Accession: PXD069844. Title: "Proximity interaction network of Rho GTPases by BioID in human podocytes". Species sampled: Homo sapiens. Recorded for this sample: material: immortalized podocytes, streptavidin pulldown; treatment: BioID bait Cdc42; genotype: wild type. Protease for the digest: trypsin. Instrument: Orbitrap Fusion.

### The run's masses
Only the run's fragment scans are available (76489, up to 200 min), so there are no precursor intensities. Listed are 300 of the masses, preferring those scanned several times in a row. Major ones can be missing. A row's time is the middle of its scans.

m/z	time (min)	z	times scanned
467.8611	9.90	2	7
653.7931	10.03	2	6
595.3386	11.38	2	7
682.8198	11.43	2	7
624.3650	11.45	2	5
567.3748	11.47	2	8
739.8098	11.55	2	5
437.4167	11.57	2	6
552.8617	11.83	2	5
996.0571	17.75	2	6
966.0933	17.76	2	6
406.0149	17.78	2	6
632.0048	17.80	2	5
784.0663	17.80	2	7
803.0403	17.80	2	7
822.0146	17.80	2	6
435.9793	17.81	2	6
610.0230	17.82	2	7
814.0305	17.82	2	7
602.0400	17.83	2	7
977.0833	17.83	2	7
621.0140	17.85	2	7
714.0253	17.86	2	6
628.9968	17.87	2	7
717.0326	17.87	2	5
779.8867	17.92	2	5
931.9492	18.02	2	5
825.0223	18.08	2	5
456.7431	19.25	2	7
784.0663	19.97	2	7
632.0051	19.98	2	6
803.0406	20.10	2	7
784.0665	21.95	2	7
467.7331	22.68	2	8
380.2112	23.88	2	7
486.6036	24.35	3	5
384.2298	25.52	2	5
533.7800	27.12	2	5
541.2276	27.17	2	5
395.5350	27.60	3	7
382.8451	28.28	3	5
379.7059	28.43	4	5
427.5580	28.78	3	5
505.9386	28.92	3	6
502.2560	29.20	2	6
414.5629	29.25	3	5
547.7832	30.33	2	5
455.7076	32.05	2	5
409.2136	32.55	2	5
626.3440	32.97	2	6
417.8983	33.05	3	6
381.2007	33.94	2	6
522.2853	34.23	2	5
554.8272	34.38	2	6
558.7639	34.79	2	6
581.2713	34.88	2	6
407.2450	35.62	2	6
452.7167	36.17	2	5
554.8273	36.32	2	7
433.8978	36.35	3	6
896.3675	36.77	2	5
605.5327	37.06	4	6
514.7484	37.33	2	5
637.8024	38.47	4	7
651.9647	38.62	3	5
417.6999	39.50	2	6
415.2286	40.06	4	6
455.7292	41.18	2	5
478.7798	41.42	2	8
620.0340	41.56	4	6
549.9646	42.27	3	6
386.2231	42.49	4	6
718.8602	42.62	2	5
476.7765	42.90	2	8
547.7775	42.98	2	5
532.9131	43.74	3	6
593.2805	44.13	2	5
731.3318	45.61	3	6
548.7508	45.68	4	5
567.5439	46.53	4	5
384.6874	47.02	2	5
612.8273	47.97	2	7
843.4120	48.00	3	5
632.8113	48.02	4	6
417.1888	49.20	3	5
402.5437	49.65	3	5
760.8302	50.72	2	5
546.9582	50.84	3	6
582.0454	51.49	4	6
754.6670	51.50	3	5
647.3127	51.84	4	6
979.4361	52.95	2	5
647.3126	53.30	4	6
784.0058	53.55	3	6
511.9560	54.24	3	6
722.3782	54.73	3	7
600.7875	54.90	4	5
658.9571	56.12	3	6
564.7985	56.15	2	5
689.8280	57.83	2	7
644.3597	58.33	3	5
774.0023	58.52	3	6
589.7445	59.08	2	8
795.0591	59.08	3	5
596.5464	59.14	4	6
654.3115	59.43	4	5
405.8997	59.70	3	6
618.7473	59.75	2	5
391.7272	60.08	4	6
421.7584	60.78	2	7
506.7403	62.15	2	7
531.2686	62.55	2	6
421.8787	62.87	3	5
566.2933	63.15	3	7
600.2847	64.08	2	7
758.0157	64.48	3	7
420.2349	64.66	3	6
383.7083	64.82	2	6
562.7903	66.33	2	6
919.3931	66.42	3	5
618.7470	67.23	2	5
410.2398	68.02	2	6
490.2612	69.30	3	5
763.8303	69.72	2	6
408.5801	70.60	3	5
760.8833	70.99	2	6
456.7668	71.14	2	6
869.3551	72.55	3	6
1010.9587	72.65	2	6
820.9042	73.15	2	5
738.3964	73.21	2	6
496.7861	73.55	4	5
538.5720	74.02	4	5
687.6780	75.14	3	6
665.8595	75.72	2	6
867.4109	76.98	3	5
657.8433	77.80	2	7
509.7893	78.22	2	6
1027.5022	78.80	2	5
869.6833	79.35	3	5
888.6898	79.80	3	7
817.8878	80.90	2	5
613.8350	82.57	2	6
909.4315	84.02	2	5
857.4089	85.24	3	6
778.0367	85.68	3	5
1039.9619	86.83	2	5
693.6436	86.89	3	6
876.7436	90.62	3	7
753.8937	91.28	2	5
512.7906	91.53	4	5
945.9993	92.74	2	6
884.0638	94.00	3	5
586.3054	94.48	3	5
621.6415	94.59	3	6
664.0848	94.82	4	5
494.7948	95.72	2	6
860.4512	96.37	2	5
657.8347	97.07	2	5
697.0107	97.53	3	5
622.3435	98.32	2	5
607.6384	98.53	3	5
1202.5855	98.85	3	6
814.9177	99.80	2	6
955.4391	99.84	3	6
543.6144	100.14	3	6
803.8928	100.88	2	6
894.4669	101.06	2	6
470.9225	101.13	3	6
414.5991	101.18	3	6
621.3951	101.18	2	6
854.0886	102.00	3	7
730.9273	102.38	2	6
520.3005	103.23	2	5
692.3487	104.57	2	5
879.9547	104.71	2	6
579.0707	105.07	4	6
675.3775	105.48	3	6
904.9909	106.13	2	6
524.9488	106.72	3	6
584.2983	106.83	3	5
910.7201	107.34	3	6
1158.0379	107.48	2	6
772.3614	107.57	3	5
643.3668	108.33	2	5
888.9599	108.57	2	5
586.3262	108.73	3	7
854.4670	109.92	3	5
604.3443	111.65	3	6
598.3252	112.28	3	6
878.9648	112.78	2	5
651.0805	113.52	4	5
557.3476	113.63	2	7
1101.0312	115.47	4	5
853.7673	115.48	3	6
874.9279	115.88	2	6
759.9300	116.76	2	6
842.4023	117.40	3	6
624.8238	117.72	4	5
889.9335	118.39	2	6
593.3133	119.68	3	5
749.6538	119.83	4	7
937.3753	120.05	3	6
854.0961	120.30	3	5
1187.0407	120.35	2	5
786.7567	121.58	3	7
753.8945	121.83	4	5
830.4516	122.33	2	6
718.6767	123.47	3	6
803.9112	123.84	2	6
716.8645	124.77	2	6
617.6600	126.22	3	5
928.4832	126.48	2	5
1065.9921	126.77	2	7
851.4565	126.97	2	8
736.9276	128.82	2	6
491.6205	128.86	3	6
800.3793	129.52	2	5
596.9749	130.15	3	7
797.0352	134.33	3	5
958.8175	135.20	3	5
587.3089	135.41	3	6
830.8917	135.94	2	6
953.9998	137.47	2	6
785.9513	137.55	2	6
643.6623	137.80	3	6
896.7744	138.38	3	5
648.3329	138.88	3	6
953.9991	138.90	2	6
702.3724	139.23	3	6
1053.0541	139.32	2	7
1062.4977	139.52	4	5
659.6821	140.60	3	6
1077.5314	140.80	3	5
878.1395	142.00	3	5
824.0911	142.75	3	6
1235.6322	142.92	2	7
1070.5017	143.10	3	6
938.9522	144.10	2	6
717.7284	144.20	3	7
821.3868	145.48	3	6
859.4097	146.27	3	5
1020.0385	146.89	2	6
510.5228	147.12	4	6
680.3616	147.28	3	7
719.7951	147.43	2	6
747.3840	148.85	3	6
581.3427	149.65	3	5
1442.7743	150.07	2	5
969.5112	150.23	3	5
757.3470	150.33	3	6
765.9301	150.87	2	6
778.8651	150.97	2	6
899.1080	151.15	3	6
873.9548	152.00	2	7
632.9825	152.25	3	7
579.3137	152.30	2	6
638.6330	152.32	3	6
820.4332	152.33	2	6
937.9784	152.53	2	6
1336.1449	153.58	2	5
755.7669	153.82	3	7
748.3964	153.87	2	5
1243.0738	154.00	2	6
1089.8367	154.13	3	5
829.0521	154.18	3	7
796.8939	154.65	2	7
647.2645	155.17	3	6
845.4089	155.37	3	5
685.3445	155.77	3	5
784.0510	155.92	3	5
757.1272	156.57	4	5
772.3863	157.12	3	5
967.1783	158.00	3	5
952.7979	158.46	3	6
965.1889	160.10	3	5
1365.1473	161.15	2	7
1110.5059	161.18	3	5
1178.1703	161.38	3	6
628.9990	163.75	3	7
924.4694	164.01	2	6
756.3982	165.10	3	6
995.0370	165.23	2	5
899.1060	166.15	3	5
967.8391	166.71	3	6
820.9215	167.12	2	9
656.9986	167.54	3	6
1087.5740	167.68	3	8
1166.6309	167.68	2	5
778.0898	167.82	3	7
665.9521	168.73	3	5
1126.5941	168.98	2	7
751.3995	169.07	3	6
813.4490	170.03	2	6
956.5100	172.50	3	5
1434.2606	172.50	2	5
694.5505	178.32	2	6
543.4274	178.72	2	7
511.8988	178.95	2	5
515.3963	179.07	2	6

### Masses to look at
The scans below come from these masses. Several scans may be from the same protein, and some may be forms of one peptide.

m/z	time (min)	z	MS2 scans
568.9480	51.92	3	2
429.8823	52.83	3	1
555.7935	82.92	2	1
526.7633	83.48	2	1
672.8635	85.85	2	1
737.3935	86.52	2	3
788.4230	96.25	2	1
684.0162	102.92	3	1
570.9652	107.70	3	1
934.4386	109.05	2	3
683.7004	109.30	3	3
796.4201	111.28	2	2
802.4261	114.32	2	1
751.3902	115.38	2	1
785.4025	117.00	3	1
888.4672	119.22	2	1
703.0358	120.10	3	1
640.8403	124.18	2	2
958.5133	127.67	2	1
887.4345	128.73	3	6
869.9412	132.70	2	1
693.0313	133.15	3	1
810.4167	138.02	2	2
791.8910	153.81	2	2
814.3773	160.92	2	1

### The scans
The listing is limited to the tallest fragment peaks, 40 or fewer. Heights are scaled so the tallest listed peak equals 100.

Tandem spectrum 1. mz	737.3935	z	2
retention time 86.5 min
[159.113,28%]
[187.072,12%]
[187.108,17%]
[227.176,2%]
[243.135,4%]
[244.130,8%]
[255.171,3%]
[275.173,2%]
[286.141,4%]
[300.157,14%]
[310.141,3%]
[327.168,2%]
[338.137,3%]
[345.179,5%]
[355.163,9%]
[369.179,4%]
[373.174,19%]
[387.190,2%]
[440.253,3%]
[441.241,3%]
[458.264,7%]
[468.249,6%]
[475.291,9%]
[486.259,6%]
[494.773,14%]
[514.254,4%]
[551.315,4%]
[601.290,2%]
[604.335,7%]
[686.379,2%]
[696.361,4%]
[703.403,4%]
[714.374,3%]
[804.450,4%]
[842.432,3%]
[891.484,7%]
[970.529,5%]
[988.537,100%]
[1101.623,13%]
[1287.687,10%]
Explained peaks:
- y2 +QK, 275.173
- y4 +SL, 475.291
- y5 +E, 604.335
- y6 +V, 703.403
- y7 +T, 804.450
- y8 +S, 891.484
- y9 +P, 988.537
- y9(2+), 494.773
- y10 +L, 1101.623
- y10(2+), 551.315
- y12 +GE, 1287.687
- b2 +SV, 187.108
- b3 +G, 244.130
- b4 +E, 373.174
- b5 +L, 486.259
- y4-17, 458.264
- y6-17, 686.379
- y9-18, 970.529
- b4-18, 355.163
- b5-18, 468.249
- a2, 159.113
- a4, 345.179
- GE internal, 187.072
- EL internal, 243.135
- VGE internal, 286.141
- GEL internal, 300.157
- PSTVE internal, 514.254
- PSTVES internal, 601.290
Assignment: SVGELPSTVESLQK (confidence 99%)
Protein: Cytoskeleton-associated protein 4 (CKAP4, Q07065)

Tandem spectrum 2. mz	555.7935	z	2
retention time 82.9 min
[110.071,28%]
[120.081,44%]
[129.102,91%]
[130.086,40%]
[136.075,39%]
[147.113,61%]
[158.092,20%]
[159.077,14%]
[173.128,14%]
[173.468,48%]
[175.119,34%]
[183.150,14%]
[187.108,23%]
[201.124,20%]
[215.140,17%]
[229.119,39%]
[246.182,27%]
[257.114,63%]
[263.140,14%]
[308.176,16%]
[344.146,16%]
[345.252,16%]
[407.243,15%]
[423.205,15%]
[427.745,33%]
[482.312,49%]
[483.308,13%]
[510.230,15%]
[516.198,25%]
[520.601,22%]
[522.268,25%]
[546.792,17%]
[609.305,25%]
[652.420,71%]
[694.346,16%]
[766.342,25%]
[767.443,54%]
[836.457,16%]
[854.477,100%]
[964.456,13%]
Explained peaks:
- y1 +K, 147.113
- y2 +V, 246.182
- y3 +V, 345.252
- y4 +H, 482.312
- y6 +GI, 652.420
- y7 +D, 767.443
- y8 +S, 854.477
- y8(2+), 427.745
- b2 +[+27.9949]-DL, 257.114
- b3 +S, 344.146
- b5 +DG, 516.198
- b7 +IH, 766.342
- y1-18, 129.102
- y1-17, 130.086
- y8-18, 836.457
- a2, 229.119
- parent-18(2+), 546.792
- LS-28 internal, 173.128
- LS internal, 201.124
- GIH internal, 308.176
- GIHV internal, 407.243
- immonium H, 110.071
Assignment: [+27.9949]-DLSDGIHVVK (confidence 90%)
Protein: Cytoskeleton-associated protein 4 (CKAP4, Q07065)

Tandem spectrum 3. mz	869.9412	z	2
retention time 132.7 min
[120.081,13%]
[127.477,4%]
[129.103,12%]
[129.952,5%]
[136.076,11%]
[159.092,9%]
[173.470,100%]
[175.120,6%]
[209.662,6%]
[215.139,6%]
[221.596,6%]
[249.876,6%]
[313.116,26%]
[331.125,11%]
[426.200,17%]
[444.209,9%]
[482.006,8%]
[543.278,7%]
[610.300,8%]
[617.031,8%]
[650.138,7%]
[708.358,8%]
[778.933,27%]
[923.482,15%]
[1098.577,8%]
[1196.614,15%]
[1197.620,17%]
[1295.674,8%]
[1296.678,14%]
Explained peaks:
- y1 +R, 175.120
- y7, 923.482
- y10 +SSV, 1196.614
- y11 +V, 1295.674
- b3 +[+27.9949]-SQS, 331.125
- b4 +I, 444.209
- b5 +V, 543.278
- b3-18, 313.116
- b4-18, 426.200
- immonium F, 120.081
- immonium W, 159.092
- y10 13C, 1197.620
Assignment: [+27.9949]-SQSIVSSVFSEAWKR (confidence 35%)
Protein: Ras-associated and pleckstrin homology domains-containing protein 1 (RAPH1, Q70E73), if the peptide is right

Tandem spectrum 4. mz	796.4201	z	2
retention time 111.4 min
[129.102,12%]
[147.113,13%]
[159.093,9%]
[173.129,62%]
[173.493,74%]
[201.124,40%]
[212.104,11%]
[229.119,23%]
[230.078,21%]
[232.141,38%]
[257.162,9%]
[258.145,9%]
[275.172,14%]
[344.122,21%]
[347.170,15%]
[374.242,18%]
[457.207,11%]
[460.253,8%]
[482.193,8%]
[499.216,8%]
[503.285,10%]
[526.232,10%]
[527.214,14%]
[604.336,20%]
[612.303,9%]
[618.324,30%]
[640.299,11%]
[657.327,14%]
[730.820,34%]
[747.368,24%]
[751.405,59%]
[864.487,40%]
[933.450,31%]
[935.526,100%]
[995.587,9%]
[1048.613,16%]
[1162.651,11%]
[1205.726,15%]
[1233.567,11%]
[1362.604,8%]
Explained peaks:
- y1 +K, 147.113
- y2 +Q, 275.172
- y3 +V, 374.242
- y4 +E, 503.285
- y5 +T, 604.336
- y6 +F, 751.405
- y7 +I, 864.487
- y8 +A, 935.526
- y9 +I, 1048.613
- y10 +N, 1162.651
- b2 +SI, 201.124
- b6, 657.327
- y1-18, 129.102
- y2-18, 257.162
- y2-17, 258.145
- b5-18, 526.232
- b5-17, 527.214
- b6-17, 640.299
- a2, 173.129
- EV internal, 229.119
- ND internal, 230.078
- NDN internal, 344.122
- INDN internal, 457.207
Assignment: SINDNIAIFTEVQK (confidence 99%)
Protein: Cytoskeleton-associated protein 4 (CKAP4, Q07065)

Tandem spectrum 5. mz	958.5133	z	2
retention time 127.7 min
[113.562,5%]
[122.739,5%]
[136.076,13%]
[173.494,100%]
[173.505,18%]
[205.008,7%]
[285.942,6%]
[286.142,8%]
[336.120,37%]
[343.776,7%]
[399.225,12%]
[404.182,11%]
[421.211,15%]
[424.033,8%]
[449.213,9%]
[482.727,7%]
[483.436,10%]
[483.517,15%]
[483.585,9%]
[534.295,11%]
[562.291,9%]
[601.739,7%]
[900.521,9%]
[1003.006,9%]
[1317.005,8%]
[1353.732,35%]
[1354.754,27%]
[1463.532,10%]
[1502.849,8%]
Explained peaks:
- y12, 1354.754
- b3 +M[+15.9949]ST, 336.120
- b4 +L, 449.213
- b5 +L, 562.291
- a4, 421.211
- a5, 534.295
Assignment: M[+15.9949]STLLLNLDFGEPPPKK (confidence 60%)
Protein: Interferon-stimulated 20 kDa exonuclease-like 2 (ISG20L2, Q9H9L3), if the peptide is right

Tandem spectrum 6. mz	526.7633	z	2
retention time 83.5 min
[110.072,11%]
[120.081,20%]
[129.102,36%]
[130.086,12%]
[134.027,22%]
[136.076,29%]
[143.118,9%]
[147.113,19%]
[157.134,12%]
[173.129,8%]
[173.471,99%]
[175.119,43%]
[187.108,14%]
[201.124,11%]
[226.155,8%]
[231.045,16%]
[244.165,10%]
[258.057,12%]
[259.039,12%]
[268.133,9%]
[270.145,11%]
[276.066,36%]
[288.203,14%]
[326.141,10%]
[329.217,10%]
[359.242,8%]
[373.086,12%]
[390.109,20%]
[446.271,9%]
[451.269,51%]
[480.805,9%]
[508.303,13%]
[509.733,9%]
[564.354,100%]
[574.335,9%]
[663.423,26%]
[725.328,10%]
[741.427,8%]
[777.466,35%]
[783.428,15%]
Explained peaks:
- y1 +R, 175.119
- y2 +I, 288.203
- y3 +Y, 451.269
- y4 +L, 564.354
- y5 +V, 663.423
- y6 +N, 777.466
- b2 +C[+58.0055]N, 276.066
- b3 +N, 390.109
- b2-18, 258.057
- b2-17, 259.039
- b3-17, 373.086
- a1, 134.027
- immonium Y, 136.076
Assignment: C[+58.0055]NNVLYIR (confidence 99%)
Protein: Small nuclear ribonucleoprotein F (SNRPF, P62306)

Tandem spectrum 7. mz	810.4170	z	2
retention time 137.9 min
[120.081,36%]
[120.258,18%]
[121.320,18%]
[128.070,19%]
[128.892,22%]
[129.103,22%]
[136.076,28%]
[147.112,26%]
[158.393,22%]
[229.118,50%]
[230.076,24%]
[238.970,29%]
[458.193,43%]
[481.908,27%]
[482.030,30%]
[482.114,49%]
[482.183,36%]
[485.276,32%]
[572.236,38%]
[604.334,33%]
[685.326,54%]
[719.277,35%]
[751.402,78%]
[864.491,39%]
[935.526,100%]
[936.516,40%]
Relative to scan 4, the neutral mass is about 27.99 Da heavier. Shared peaks include that scan's y1, y5, y6, y7 and y8. Shifted by that mass: scan 4's b2 to 229.118, b6 to 685.326.
Explained peaks:
- y1 +K, 147.112
- y5, 604.334
- y6 +F, 751.402
- y7 +I, 864.491
- y8 +A, 935.526
- b2 +[+27.9949]-SI, 229.118
- b4 +ND, 458.193
- b5 +N, 572.236
- b6 +I, 685.326
- y1-18, 129.103
- y4-18, 485.276
- immonium F, 120.081
Assignment: [+27.9949]-SINDNIAIFTEVQK (confidence 85%)
Protein: Cytoskeleton-associated protein 4 (CKAP4, Q07065)

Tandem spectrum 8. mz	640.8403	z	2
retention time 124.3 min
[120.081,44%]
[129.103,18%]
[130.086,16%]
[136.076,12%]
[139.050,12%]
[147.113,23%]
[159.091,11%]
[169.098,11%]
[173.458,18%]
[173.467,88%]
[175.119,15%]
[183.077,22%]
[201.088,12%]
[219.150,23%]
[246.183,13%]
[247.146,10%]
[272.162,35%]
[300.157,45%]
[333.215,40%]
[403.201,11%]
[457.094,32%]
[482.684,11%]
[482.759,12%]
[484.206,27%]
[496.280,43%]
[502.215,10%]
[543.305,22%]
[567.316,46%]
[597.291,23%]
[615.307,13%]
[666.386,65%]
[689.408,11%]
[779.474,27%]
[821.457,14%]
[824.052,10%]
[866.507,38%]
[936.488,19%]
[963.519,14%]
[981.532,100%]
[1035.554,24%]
Explained peaks:
- y1 +K, 147.113
- y2 +V, 246.183
- y3 +S, 333.215
- y4 +Y, 496.280
- y5 +A, 567.316
- y6 +V, 666.386
- y7 +L, 779.474
- y8 +S, 866.507
- y9 +D, 981.532
- b2 +[+27.9949]-TA, 201.088
- b3 +V, 300.157
- b5 +DS, 502.215
- b6 +L, 615.307
- y1-18, 129.103
- y1-17, 130.086
- y9-18, 963.519
- y9-17(2+), 482.759
- b2-18, 183.077
- b5-18, 484.206
- b6-18, 597.291
- a3, 272.162
- immonium Y, 136.076
Assignment: [+27.9949]-TAVDSLVAYSVK (confidence 90%)
Protein: Cytoskeleton-associated protein 4 (CKAP4, Q07065)

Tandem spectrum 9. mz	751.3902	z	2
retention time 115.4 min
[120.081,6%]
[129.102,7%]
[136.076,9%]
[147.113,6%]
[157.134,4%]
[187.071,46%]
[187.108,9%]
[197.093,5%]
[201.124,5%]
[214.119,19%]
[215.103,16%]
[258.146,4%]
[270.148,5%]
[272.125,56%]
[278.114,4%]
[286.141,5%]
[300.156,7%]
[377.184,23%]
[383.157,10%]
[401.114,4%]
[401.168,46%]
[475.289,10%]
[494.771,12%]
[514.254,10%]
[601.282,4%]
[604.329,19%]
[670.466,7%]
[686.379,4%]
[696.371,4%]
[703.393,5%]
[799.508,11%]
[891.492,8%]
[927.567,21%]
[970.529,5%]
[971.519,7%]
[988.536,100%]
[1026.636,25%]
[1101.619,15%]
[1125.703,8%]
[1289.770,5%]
Relative to scan 1, this peptide measures about 27.99 Da heavier. Shared peaks include that scan's y4, y5, y6, y8, y9, y9(2+) and y10. Shifted by that mass: that scan's b2 to 215.103, b3 to 272.125, b4 to 401.168, b5 to 514.254.
Explained peaks:
- y1 +K, 147.113
- y4 +SLQ, 475.289
- y5 +E, 604.329
- y6 +V, 703.393
- y8 +ST, 891.492
- y9 +P, 988.536
- y9(2+), 494.771
- y10 +L, 1101.619
- b2 +[+27.9949]-SV, 215.103
- b3 +G, 272.125
- b4 +E, 401.168
- b5 +L, 514.254
- y1-18, 129.102
- y2-17, 258.146
- y6-17, 686.379
- y9-18, 970.529
- y9-17, 971.519
- b2-18, 197.093
- b4-18, 383.157
- a2, 187.108
- GE internal, 187.071
- TV internal, 201.124
- VGE internal, 286.141
- GEL internal, 300.156
- PSTVES internal, 601.282
Assignment: [+27.9949]-SVGELPSTVESLQK (confidence 85%) or S[+27.9949]VGELPSTVESLQK (confidence 5%)
Protein: Cytoskeleton-associated protein 4 (CKAP4, Q07065)

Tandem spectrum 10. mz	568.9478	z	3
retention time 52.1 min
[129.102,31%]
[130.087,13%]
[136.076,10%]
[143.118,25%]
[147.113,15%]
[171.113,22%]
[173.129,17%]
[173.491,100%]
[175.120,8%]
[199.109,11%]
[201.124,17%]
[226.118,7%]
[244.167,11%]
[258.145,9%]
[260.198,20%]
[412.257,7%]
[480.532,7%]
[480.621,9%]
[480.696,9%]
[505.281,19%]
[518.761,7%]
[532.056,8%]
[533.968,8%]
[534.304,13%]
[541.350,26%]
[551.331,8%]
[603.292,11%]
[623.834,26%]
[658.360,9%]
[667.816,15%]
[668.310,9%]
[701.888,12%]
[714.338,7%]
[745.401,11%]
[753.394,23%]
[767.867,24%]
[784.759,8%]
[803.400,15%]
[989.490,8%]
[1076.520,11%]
Explained peaks:
- y1 +K, 147.113
- y2 +L, 260.198
- y8, 989.490
- y9 +S, 1076.520
- y10(2+) +E, 603.292
- y11(2+) +E, 667.816
- y13(2+) +SL, 767.867
- b2 +VA, 171.113
- b3 +S, 258.145
- y1-18, 129.102
- y1-17, 130.087
- a2, 143.118
Assignment: VASLEESEGNK[+58.0055]QDLK (confidence 70%)
Protein: Cytoskeleton-associated protein 4 (CKAP4, Q07065), if the peptide is right

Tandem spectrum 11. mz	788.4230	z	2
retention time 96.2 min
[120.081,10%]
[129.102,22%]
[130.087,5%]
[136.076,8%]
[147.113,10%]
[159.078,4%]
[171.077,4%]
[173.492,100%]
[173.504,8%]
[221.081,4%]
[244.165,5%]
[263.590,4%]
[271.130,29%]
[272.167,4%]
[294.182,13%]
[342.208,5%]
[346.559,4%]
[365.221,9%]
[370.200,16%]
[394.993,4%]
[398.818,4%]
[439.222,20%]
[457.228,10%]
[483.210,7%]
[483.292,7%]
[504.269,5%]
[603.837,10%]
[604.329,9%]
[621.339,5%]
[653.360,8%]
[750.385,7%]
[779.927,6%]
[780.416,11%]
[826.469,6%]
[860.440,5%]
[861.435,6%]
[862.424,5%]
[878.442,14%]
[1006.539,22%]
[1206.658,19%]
Explained peaks:
- y1 +K, 147.113
- y2 +F, 294.182
- y3 +A, 365.221
- y5 +QQ, 621.339
- y6 +E, 750.385
- y7 +Q, 878.442
- y8 +K, 1006.539
- y10 +SL, 1206.658
- y10(2+), 603.837
- y11(2+) +V, 653.360
- b2 +[+27.9949]-EL, 271.130
- b3 +V, 370.200
- b4 +S, 457.228
- b7 +LKQ, 826.469
- y1-18, 129.102
- y1-17, 130.087
- y7-18, 860.440
- b4-18, 439.222
- a3, 342.208
- parent-17(2+), 779.927
- immonium F, 120.081
Assignment: [+27.9949]-ELVSLKQEQQAFK (confidence 90%)
Protein: Cytoskeleton-associated protein 4 (CKAP4, Q07065)

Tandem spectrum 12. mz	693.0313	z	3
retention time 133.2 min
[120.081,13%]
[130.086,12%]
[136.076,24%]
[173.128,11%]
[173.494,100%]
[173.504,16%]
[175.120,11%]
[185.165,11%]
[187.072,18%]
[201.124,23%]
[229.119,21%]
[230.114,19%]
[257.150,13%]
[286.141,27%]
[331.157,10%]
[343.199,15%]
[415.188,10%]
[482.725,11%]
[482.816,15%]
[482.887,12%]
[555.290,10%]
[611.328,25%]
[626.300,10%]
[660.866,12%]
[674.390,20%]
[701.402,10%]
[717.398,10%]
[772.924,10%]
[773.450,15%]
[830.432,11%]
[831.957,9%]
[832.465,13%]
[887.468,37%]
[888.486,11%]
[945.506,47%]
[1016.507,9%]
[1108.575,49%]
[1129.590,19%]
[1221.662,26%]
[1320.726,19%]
Explained peaks:
- y1 +R, 175.120
- y5, 674.390
- y6 +V, 773.450
- y7 +D, 888.486
- y8 +G, 945.506
- y9 +Y, 1108.575
- y10 +L, 1221.662
- y10(2+), 611.328
- y11 +V, 1320.726
- y11(2+), 660.866
- y12(2+) +L, 717.398
- y14(2+) +TQ, 831.957
- b2 +[+27.9949]-SL, 229.119
- b3 +G, 286.141
- b4 +E, 415.188
- y13-17(2+), 772.924
- y15-18(2+), 887.468
- a2, 201.124
- GE internal, 187.072
- TQ internal, 230.114
- TQL internal, 343.199
- immonium Y, 136.076
- y14(2+) 13C, 832.465
Assignment: [+27.9949]-SLGETQLVLYGDVEELKR (confidence 65%) or S[+27.9949]LGETQLVLYGDVEELKR (confidence 20%)
Protein: Cytoskeleton-associated protein 4 (CKAP4, Q07065)

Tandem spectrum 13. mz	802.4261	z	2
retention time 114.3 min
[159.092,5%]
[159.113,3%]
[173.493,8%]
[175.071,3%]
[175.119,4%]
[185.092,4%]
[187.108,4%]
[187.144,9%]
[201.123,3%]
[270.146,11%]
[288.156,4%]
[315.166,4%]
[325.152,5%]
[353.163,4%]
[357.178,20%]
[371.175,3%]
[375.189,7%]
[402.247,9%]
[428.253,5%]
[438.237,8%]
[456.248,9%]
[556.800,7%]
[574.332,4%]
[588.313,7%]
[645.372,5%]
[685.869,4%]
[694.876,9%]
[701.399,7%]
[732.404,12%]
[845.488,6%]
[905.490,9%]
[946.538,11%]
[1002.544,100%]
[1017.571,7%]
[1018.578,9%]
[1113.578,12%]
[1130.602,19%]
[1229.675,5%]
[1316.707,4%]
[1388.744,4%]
Explained peaks:
- y1 +R, 175.119
- y3 +LN, 402.247
- y5 +AD, 588.313
- y6 +L, 701.399
- y8 +GF, 905.490
- y9 +P, 1002.544
- y10 +Q, 1130.602
- y11 +V, 1229.675
- y12 +S, 1316.707
- b2 +SS, 175.071
- b3 +L, 288.156
- b4 +S, 375.189
- y10-17, 1113.578
- y10-18(2+), 556.800
- b3-18, 270.146
- b4-18, 357.178
- b5-18, 456.248
- SV-28 internal, 159.113
- SV internal, 187.108
- SL internal, 201.123
- SVQ internal, 315.166
- LSVQ internal, 428.253
Assignment: SSLSVQPGFLADLNR (confidence 99%)
Protein: Ras-associated and pleckstrin homology domains-containing protein 1 (RAPH1, Q70E73)

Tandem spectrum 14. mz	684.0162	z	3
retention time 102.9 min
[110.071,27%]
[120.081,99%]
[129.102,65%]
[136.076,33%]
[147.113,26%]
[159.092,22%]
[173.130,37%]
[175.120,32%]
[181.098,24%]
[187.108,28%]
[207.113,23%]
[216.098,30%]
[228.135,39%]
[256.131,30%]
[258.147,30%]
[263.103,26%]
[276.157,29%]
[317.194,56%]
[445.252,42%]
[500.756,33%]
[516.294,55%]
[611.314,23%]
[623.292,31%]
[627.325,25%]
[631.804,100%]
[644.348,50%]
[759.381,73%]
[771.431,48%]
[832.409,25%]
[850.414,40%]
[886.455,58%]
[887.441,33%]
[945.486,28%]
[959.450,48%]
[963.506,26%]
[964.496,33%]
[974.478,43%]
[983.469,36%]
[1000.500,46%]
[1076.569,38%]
Explained peaks:
- y1 +R, 175.120
- y3 +AA, 317.194
- y4 +Q, 445.252
- y5 +A, 516.294
- y6 +Q, 644.348
- y7 +D, 759.381
- y8 +Q, 887.441
- y9 +S, 974.478
- b2 +[+27.9949]-VQ, 256.131
- b7, 850.414
- b8 +L, 963.506
- b9 +L, 1076.569
- y6-17, 627.325
- b7-18, 832.409
- b8-18, 945.486
- a2, 228.135
- SQ internal, 216.098
- immonium H, 110.071
Assignment: [+27.9949]-VQEQVHTLLSQDQAQAAR (confidence 75%)
Protein: Cytoskeleton-associated protein 4 (CKAP4, Q07065), if the peptide is right

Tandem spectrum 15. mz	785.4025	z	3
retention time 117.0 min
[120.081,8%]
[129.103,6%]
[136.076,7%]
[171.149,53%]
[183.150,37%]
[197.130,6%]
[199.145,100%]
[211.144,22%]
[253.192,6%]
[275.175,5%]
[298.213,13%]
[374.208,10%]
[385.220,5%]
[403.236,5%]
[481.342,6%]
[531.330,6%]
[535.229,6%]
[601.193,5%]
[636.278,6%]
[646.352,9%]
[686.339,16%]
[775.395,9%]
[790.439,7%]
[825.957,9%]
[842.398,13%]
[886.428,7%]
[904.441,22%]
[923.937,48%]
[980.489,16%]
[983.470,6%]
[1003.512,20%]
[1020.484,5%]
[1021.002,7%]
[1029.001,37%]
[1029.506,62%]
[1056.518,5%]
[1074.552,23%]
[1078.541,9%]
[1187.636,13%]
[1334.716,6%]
Explained peaks:
- y2 +QK, 275.175
- y3 +Q, 403.236
- y4 +K, 531.330
- y5 +D, 646.352
- y6 +E, 775.395
- y7 +E, 904.441
- y8 +V, 1003.512
- y9 +A, 1074.552
- y10 +L, 1187.636
- y11 +F, 1334.716
- y14(2+) +C[+58.0055]TS, 842.398
- y15(2+) +Y, 923.937
- y16(2+) +I, 980.489
- y17(2+) +P, 1029.001
- y17(3+), 686.339
- y18(2+) +V, 1078.541
- b2 +VV, 199.145
- b3 +V, 298.213
- y1-18, 129.103
- y3-18, 385.220
- y7-18, 886.428
- y9-18, 1056.518
- y17-17(2+), 1020.484
- a2, 171.149
- PI-28 internal, 183.150
- VP internal, 197.130
- PI internal, 211.144
- PIY internal, 374.208
- PIYC[+58.0055] internal, 535.229
- PIYC[+58.0055]T internal, 636.278
- immonium F, 120.081
- immonium Y, 136.076
- y17(2+) 13C, 1029.506
Assignment: VVVPIYC[+58.0055]TSFLAVEEDKQQK (confidence 99%)
Protein: Calcium homeostasis endoplasmic reticulum protein (CHERP, Q8IWX8)

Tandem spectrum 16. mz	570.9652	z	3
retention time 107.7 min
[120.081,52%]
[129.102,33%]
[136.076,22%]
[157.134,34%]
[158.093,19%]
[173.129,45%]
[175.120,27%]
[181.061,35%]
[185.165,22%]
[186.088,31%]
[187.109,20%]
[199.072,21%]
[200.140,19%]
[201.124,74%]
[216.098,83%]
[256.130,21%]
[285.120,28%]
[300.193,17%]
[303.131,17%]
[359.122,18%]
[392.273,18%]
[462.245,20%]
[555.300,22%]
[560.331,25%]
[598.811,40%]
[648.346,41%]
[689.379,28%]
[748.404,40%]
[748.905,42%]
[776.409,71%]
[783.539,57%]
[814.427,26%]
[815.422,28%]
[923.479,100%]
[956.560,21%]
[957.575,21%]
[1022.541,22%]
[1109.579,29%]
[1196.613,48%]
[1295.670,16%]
Explained peaks:
- y1 +R, 175.120
- y4 +AWK, 560.331
- y5 +E, 689.379
- y6 +S, 776.409
- y7 +F, 923.479
- y7(2+), 462.245
- y8 +V, 1022.541
- y9 +S, 1109.579
- y9(2+), 555.300
- y10 +S, 1196.613
- y10(2+), 598.811
- y11 +V, 1295.670
- y11(2+), 648.346
- y13(2+) +SI, 748.404
- b2 +SQ, 216.098
- b3 +S, 303.131
- y1-17, 158.093
- b2-17, 199.072
- b3-18, 285.120
- SI-28 internal, 173.129
- VS internal, 187.109
- SI internal, 201.124
- SIV internal, 300.193
- immonium F, 120.081
- y13(2+) 13C, 748.905
Assignment: SQSIVSSVFSEAWKR (confidence 99%)
Protein: Ras-associated and pleckstrin homology domains-containing protein 1 (RAPH1, Q70E73)

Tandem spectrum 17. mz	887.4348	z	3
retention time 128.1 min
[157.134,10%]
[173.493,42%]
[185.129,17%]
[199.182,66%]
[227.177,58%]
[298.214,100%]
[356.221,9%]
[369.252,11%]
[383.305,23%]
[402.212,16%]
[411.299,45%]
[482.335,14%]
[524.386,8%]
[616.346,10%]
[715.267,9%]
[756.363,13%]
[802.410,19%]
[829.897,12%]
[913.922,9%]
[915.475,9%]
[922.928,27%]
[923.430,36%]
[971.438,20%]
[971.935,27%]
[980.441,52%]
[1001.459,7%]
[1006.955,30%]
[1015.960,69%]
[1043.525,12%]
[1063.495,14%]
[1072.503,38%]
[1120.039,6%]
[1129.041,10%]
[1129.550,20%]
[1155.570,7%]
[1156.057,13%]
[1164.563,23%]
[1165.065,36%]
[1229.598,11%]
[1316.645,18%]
Explained peaks: -
Assignment: none found

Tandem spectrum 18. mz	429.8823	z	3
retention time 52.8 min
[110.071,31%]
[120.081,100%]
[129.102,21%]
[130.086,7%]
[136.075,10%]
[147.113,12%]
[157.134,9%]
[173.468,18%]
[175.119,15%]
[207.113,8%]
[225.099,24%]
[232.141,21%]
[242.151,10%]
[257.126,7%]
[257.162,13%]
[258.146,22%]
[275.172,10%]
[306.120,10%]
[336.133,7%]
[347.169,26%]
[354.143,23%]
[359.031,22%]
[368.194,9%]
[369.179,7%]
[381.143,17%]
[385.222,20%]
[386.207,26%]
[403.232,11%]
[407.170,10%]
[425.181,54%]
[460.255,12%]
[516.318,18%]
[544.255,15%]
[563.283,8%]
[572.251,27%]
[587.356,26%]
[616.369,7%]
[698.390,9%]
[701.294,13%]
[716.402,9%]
Explained peaks:
- y1 +K, 147.113
- y2 +Q, 275.172
- y3 +Q, 403.232
- y4 +L, 516.318
- y5 +A, 587.356
- y6 +E, 716.402
- b2 +HS, 225.099
- b3 +E, 354.143
- b4 +A, 425.181
- b5 +F, 572.251
- b6 +E, 701.294
- y1-18, 129.102
- y1-17, 130.086
- y2-18, 257.162
- y2-17, 258.146
- y3-18, 385.222
- y3-17, 386.207
- y6-18, 698.390
- b3-18, 336.133
- b4-18, 407.170
- a5, 544.255
- LQ internal, 242.151
- QQ internal, 257.126
- immonium H, 110.071
- immonium F, 120.081
Assignment: HSEAFEALQQK (confidence 99%)
Protein: Cytoskeleton-associated protein 4 (CKAP4, Q07065)

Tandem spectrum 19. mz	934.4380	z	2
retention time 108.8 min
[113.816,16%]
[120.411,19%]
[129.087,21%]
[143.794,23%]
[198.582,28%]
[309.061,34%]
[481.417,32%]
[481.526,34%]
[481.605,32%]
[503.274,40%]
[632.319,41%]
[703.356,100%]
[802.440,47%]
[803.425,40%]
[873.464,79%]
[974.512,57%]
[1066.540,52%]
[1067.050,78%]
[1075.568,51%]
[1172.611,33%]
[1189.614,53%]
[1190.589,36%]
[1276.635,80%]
Explained peaks:
- y4, 503.274
- y5 +E, 632.319
- y6 +A, 703.356
- y8 +AV, 873.464
- y9 +T, 974.512
- y10 +T, 1075.568
- y11 +N, 1189.614
- y12 +S, 1276.635
- C[+58.0055]M[+15.9949] internal, 309.061
Assignment: AVC[+58.0055]M[+15.9949]LSNTTAVAEAWAR (confidence 99%)
Protein: Tubulin alpha-1C chain (TUBA1C, Q9BQE3)

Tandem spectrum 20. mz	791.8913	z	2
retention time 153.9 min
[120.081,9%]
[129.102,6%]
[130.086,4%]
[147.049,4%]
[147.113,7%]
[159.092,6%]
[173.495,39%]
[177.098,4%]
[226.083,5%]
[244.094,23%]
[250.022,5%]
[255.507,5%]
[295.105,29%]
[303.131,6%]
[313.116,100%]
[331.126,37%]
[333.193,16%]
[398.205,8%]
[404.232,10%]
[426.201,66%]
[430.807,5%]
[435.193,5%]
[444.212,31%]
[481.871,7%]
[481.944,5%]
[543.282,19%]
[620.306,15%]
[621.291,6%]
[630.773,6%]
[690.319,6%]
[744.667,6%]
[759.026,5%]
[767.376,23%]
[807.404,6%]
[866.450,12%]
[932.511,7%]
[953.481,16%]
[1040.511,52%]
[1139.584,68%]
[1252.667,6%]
Explained peaks:
- y1 +K, 147.113
- y2 +W, 333.193
- y3 +A, 404.232
- y5 +SE, 620.306
- y6 +F, 767.376
- y7 +V, 866.450
- y8 +S, 953.481
- y9 +S, 1040.511
- y10 +V, 1139.584
- y11 +I, 1252.667
- b2 +[+27.9949]-SQ, 244.094
- b3 +S, 331.126
- b4 +I, 444.212
- b5 +V, 543.282
- y1-18, 129.102
- y1-17, 130.086
- b2-18, 226.083
- b3-18, 313.116
- b4-18, 426.201
- a3, 303.131
- FSEA internal, 435.193
- immonium F, 120.081
- immonium W, 159.092
Assignment: [+27.9949]-SQSIVSSVFSEAWK (confidence 90%)
Protein: Ras-associated and pleckstrin homology domains-containing protein 1 (RAPH1, Q70E73)

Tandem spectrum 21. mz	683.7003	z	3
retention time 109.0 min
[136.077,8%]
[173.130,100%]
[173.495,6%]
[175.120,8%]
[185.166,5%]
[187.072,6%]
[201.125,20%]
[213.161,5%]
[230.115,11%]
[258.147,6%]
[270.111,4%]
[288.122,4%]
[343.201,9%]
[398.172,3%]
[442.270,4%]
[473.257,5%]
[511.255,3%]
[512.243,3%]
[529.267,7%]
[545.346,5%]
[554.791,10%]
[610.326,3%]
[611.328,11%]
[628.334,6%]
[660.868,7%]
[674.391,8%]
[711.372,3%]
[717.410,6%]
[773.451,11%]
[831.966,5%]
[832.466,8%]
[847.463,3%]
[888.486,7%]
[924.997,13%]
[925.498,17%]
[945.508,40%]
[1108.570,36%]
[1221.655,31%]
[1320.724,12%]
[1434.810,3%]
Explained peaks:
- y1 +R, 175.120
- y4 +ELK, 545.346
- y5 +E, 674.391
- y6 +V, 773.451
- y7 +D, 888.486
- y8 +G, 945.508
- y8(2+), 473.257
- y9 +Y, 1108.570
- y9(2+), 554.791
- y10 +L, 1221.655
- y10(2+), 611.328
- y11 +V, 1320.724
- y11(2+), 660.868
- y12(2+) +L, 717.410
- y14(2+) +TQ, 831.966
- y16(2+) +GE, 924.997
- b2 +SL, 201.125
- b3 +G, 258.147
- b7-18, 711.372
- a2, 173.130
- LV-28 internal, 185.166
- GE internal, 187.072
- LV internal, 213.161
- TQ internal, 230.115
- GET-18 internal, 270.111
- GET internal, 288.122
- TQL internal, 343.201
- TQLV internal, 442.270
- immonium Y, 136.077
- y14(2+) 13C, 832.466
- y16(2+) 13C, 925.498
Assignment: SLGETQLVLYGDVEELKR (confidence 99%)
Protein: Cytoskeleton-associated protein 4 (CKAP4, Q07065)

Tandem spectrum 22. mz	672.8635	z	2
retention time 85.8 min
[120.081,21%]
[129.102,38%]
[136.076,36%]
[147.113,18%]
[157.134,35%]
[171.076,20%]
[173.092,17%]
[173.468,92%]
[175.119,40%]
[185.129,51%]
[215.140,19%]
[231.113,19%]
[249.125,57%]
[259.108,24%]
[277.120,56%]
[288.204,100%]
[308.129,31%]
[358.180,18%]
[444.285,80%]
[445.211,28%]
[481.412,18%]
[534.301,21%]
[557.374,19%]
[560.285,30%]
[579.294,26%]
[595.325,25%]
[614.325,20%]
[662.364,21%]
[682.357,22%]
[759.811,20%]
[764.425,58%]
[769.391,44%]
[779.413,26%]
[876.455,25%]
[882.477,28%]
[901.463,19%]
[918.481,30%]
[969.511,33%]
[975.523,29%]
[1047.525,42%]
Explained peaks:
- y1 +K, 147.113
- y2 +C[+58.0055], 308.129
- y4 +LI, 534.301
- y5 +Q, 662.364
- y7 +QQ, 918.481
- y8 +E, 1047.525
- b2 +LA, 185.129
- y1-18, 129.102
- y7-17, 901.463
- a2, 157.134
Assignment: LALEQQQLIC[+58.0055]K (confidence 99%)
Protein: Calcium homeostasis endoplasmic reticulum protein (CHERP, Q8IWX8)
Another precursor seems to contribute: EFVSISSPAHVAT [z=2] - b2 277.120, y6 595.325, y7 682.357, y8 769.391, y9 882.477, y10 969.511

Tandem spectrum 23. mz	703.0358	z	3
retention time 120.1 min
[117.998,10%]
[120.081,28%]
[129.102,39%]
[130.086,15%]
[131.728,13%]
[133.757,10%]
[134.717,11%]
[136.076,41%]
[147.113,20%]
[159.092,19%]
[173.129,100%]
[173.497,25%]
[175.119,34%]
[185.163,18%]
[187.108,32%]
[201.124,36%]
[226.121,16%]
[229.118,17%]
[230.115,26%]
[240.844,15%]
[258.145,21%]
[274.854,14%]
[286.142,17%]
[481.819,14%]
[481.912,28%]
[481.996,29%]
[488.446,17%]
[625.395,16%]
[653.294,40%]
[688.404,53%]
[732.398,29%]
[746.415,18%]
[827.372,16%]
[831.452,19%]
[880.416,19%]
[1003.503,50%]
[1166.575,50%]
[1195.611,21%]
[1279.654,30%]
Relative to scan 21, this peptide measures about 58.01 Da heavier. Shared peaks include that scan's b2, b3 and y1. Shifted by that mass: that scan's y5 to 732.398, y6 to 831.452, y8 to 1003.503, y9 to 1166.575, y10 to 1279.654.
Explained peaks:
- y1 +R, 175.119
- y5, 732.398
- y6 +V, 831.452
- y8 +GD, 1003.503
- y9 +Y, 1166.575
- y10 +L, 1279.654
- y12(2+) +LV, 746.415
- b2 +SL, 201.124
- b3 +G, 258.145
- a2, 173.129
- VE internal, 229.118
- TQ internal, 230.115
- immonium Y, 136.076
Assignment: SLGETQLVLYGDVEELK[+58.0055]R (confidence 70%)
Protein: Cytoskeleton-associated protein 4 (CKAP4, Q07065), if the peptide is right

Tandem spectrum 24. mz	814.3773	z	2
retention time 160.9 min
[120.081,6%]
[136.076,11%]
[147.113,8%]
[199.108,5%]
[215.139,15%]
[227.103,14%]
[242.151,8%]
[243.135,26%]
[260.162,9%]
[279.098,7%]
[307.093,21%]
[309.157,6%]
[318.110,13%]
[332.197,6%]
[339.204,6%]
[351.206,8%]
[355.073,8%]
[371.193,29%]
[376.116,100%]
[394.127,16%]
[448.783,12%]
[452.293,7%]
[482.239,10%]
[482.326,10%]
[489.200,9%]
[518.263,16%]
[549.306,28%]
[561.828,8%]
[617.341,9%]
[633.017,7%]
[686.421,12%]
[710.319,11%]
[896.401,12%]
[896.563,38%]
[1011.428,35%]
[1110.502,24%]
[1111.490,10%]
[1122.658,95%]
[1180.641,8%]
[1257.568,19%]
Explained peaks:
- y1 +K, 147.113
- y3 +GF, 351.206
- y5 +PT, 549.306
- y6 +C[+58.0055], 710.319
- y7 +W, 896.401
- y8 +D, 1011.428
- y9 +V, 1110.502
- y10 +F, 1257.568
- b2 +[+27.9949]-TI, 243.135
- b3 +Q, 371.193
- b4 +F, 518.263
- a2, 215.139
- immonium F, 120.081
Assignment: [+27.9949]-TIQFVDWC[+58.0055]PTGFK (confidence 85%)
Protein: Tubulin alpha-1C chain (TUBA1C, Q9BQE3) (or a close relative)

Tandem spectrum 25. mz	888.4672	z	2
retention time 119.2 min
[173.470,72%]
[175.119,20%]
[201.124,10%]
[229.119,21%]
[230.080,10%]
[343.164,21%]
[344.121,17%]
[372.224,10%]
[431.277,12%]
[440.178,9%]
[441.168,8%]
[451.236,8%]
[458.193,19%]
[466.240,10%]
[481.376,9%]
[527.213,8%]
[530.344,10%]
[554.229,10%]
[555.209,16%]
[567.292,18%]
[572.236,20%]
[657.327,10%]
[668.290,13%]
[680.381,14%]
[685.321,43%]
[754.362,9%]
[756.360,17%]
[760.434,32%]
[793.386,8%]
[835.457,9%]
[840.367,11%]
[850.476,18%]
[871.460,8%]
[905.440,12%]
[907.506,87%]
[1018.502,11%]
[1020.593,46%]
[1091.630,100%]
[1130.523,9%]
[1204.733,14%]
Explained peaks:
- y1 +R, 175.119
- y3 +QK, 431.277
- y4 +V, 530.344
- y6 +TE, 760.434
- y7 +F, 907.506
- y8 +I, 1020.593
- y9 +A, 1091.630
- b2 +[+27.9949]-SI, 229.119
- b3 +N, 343.164
- b4 +D, 458.193
- b5 +N, 572.236
- b6 +I, 685.321
- b7 +A, 756.360
- b4-18, 440.178
- b4-17, 441.168
- b5-18, 554.229
- b5-17, 555.209
- b6-17, 668.290
- a2, 201.124
- a6, 657.327
- ND internal, 230.080
- NDN internal, 344.121
Assignment: [+27.9949]-SINDNIAIFTEVQKR (confidence 45%) or S[+27.9949]INDNIAIFTEVQKR (confidence 35%)
Protein: Cytoskeleton-associated protein 4 (CKAP4, Q07065), if the peptide is right

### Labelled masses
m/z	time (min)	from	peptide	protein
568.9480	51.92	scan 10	VASLEESEGNK[+58.0055]QDLK (uncertain)	CKAP4, if the peptide is right
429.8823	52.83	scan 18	HSEAFEALQQK	CKAP4
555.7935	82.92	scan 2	[+27.9949]-DLSDGIHVVK	CKAP4
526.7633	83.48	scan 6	C[+58.0055]NNVLYIR	SNRPF
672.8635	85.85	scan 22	LALEQQQLIC[+58.0055]K	CHERP
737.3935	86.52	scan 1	SVGELPSTVESLQK	CKAP4
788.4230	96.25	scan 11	[+27.9949]-ELVSLKQEQQAFK	CKAP4
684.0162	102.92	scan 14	[+27.9949]-VQEQVHTLLSQDQAQAAR (uncertain)	CKAP4, if the peptide is right
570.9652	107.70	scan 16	SQSIVSSVFSEAWKR	RAPH1
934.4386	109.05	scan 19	AVC[+58.0055]M[+15.9949]LSNTTAVAEAWAR	TUBA1C
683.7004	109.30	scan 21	SLGETQLVLYGDVEELKR	CKAP4
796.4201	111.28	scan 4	SINDNIAIFTEVQK	CKAP4
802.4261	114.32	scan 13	SSLSVQPGFLADLNR	RAPH1
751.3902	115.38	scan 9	[+27.9949]-SVGELPSTVESLQK (site uncertain)	CKAP4
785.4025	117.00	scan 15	VVVPIYC[+58.0055]TSFLAVEEDKQQK	CHERP
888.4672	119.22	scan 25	[+27.9949]-SINDNIAIFTEVQKR (only a guess)	CKAP4, if the peptide is right
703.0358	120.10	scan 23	SLGETQLVLYGDVEELK[+58.0055]R (uncertain)	CKAP4, if the peptide is right
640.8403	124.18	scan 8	[+27.9949]-TAVDSLVAYSVK	CKAP4
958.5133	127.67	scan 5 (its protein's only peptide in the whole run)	M[+15.9949]STLLLNLDFGEPPPKK (uncertain)	ISG20L2, if the peptide is right (rests on one peptide)
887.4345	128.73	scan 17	unknown	-
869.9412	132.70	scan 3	[+27.9949]-SQSIVSSVFSEAWKR (only a guess)	RAPH1, if the peptide is right
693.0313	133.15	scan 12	[+27.9949]-SLGETQLVLYGDVEELKR (site uncertain)	CKAP4
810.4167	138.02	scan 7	[+27.9949]-SINDNIAIFTEVQK	CKAP4
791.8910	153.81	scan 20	[+27.9949]-SQSIVSSVFSEAWK	RAPH1
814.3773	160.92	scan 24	[+27.9949]-TIQFVDWC[+58.0055]PTGFK	TUBA1C (or a close relative)

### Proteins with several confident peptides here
- Scans 1, 2, 4, 7, 8, 9, 11, 12, 18 and 21: 7 peptides of Cytoskeleton-associated protein 4 (CKAP4, Q07065). These scans cover residues 214-223, 247-260, 327-339, 395-405, 474-505 and 555-566 of its 602 residues. Scans 10, 14, 23 and 25 may belong here too.
- Scans 13, 16 and 20: 3 peptides of Ras-associated and pleckstrin homology domains-containing protein 1 (RAPH1, Q70E73). These scans cover residues 569-583 and 1157-1171 of its 1250 residues. Scan 3 may belong here too.
- Scans 15 and 22: 2 peptides of Calcium homeostasis endoplasmic reticulum protein (CHERP, Q8IWX8). These scans cover residues 60-70 and 240-259 of its 916 residues.
- Scans 19 and 24: 2 peptides of Tubulin alpha-1C chain (TUBA1C, Q9BQE3). These scans cover residues 340-352 and 374-390 of its 449 residues. 1 of the peptides could also come from a close relative.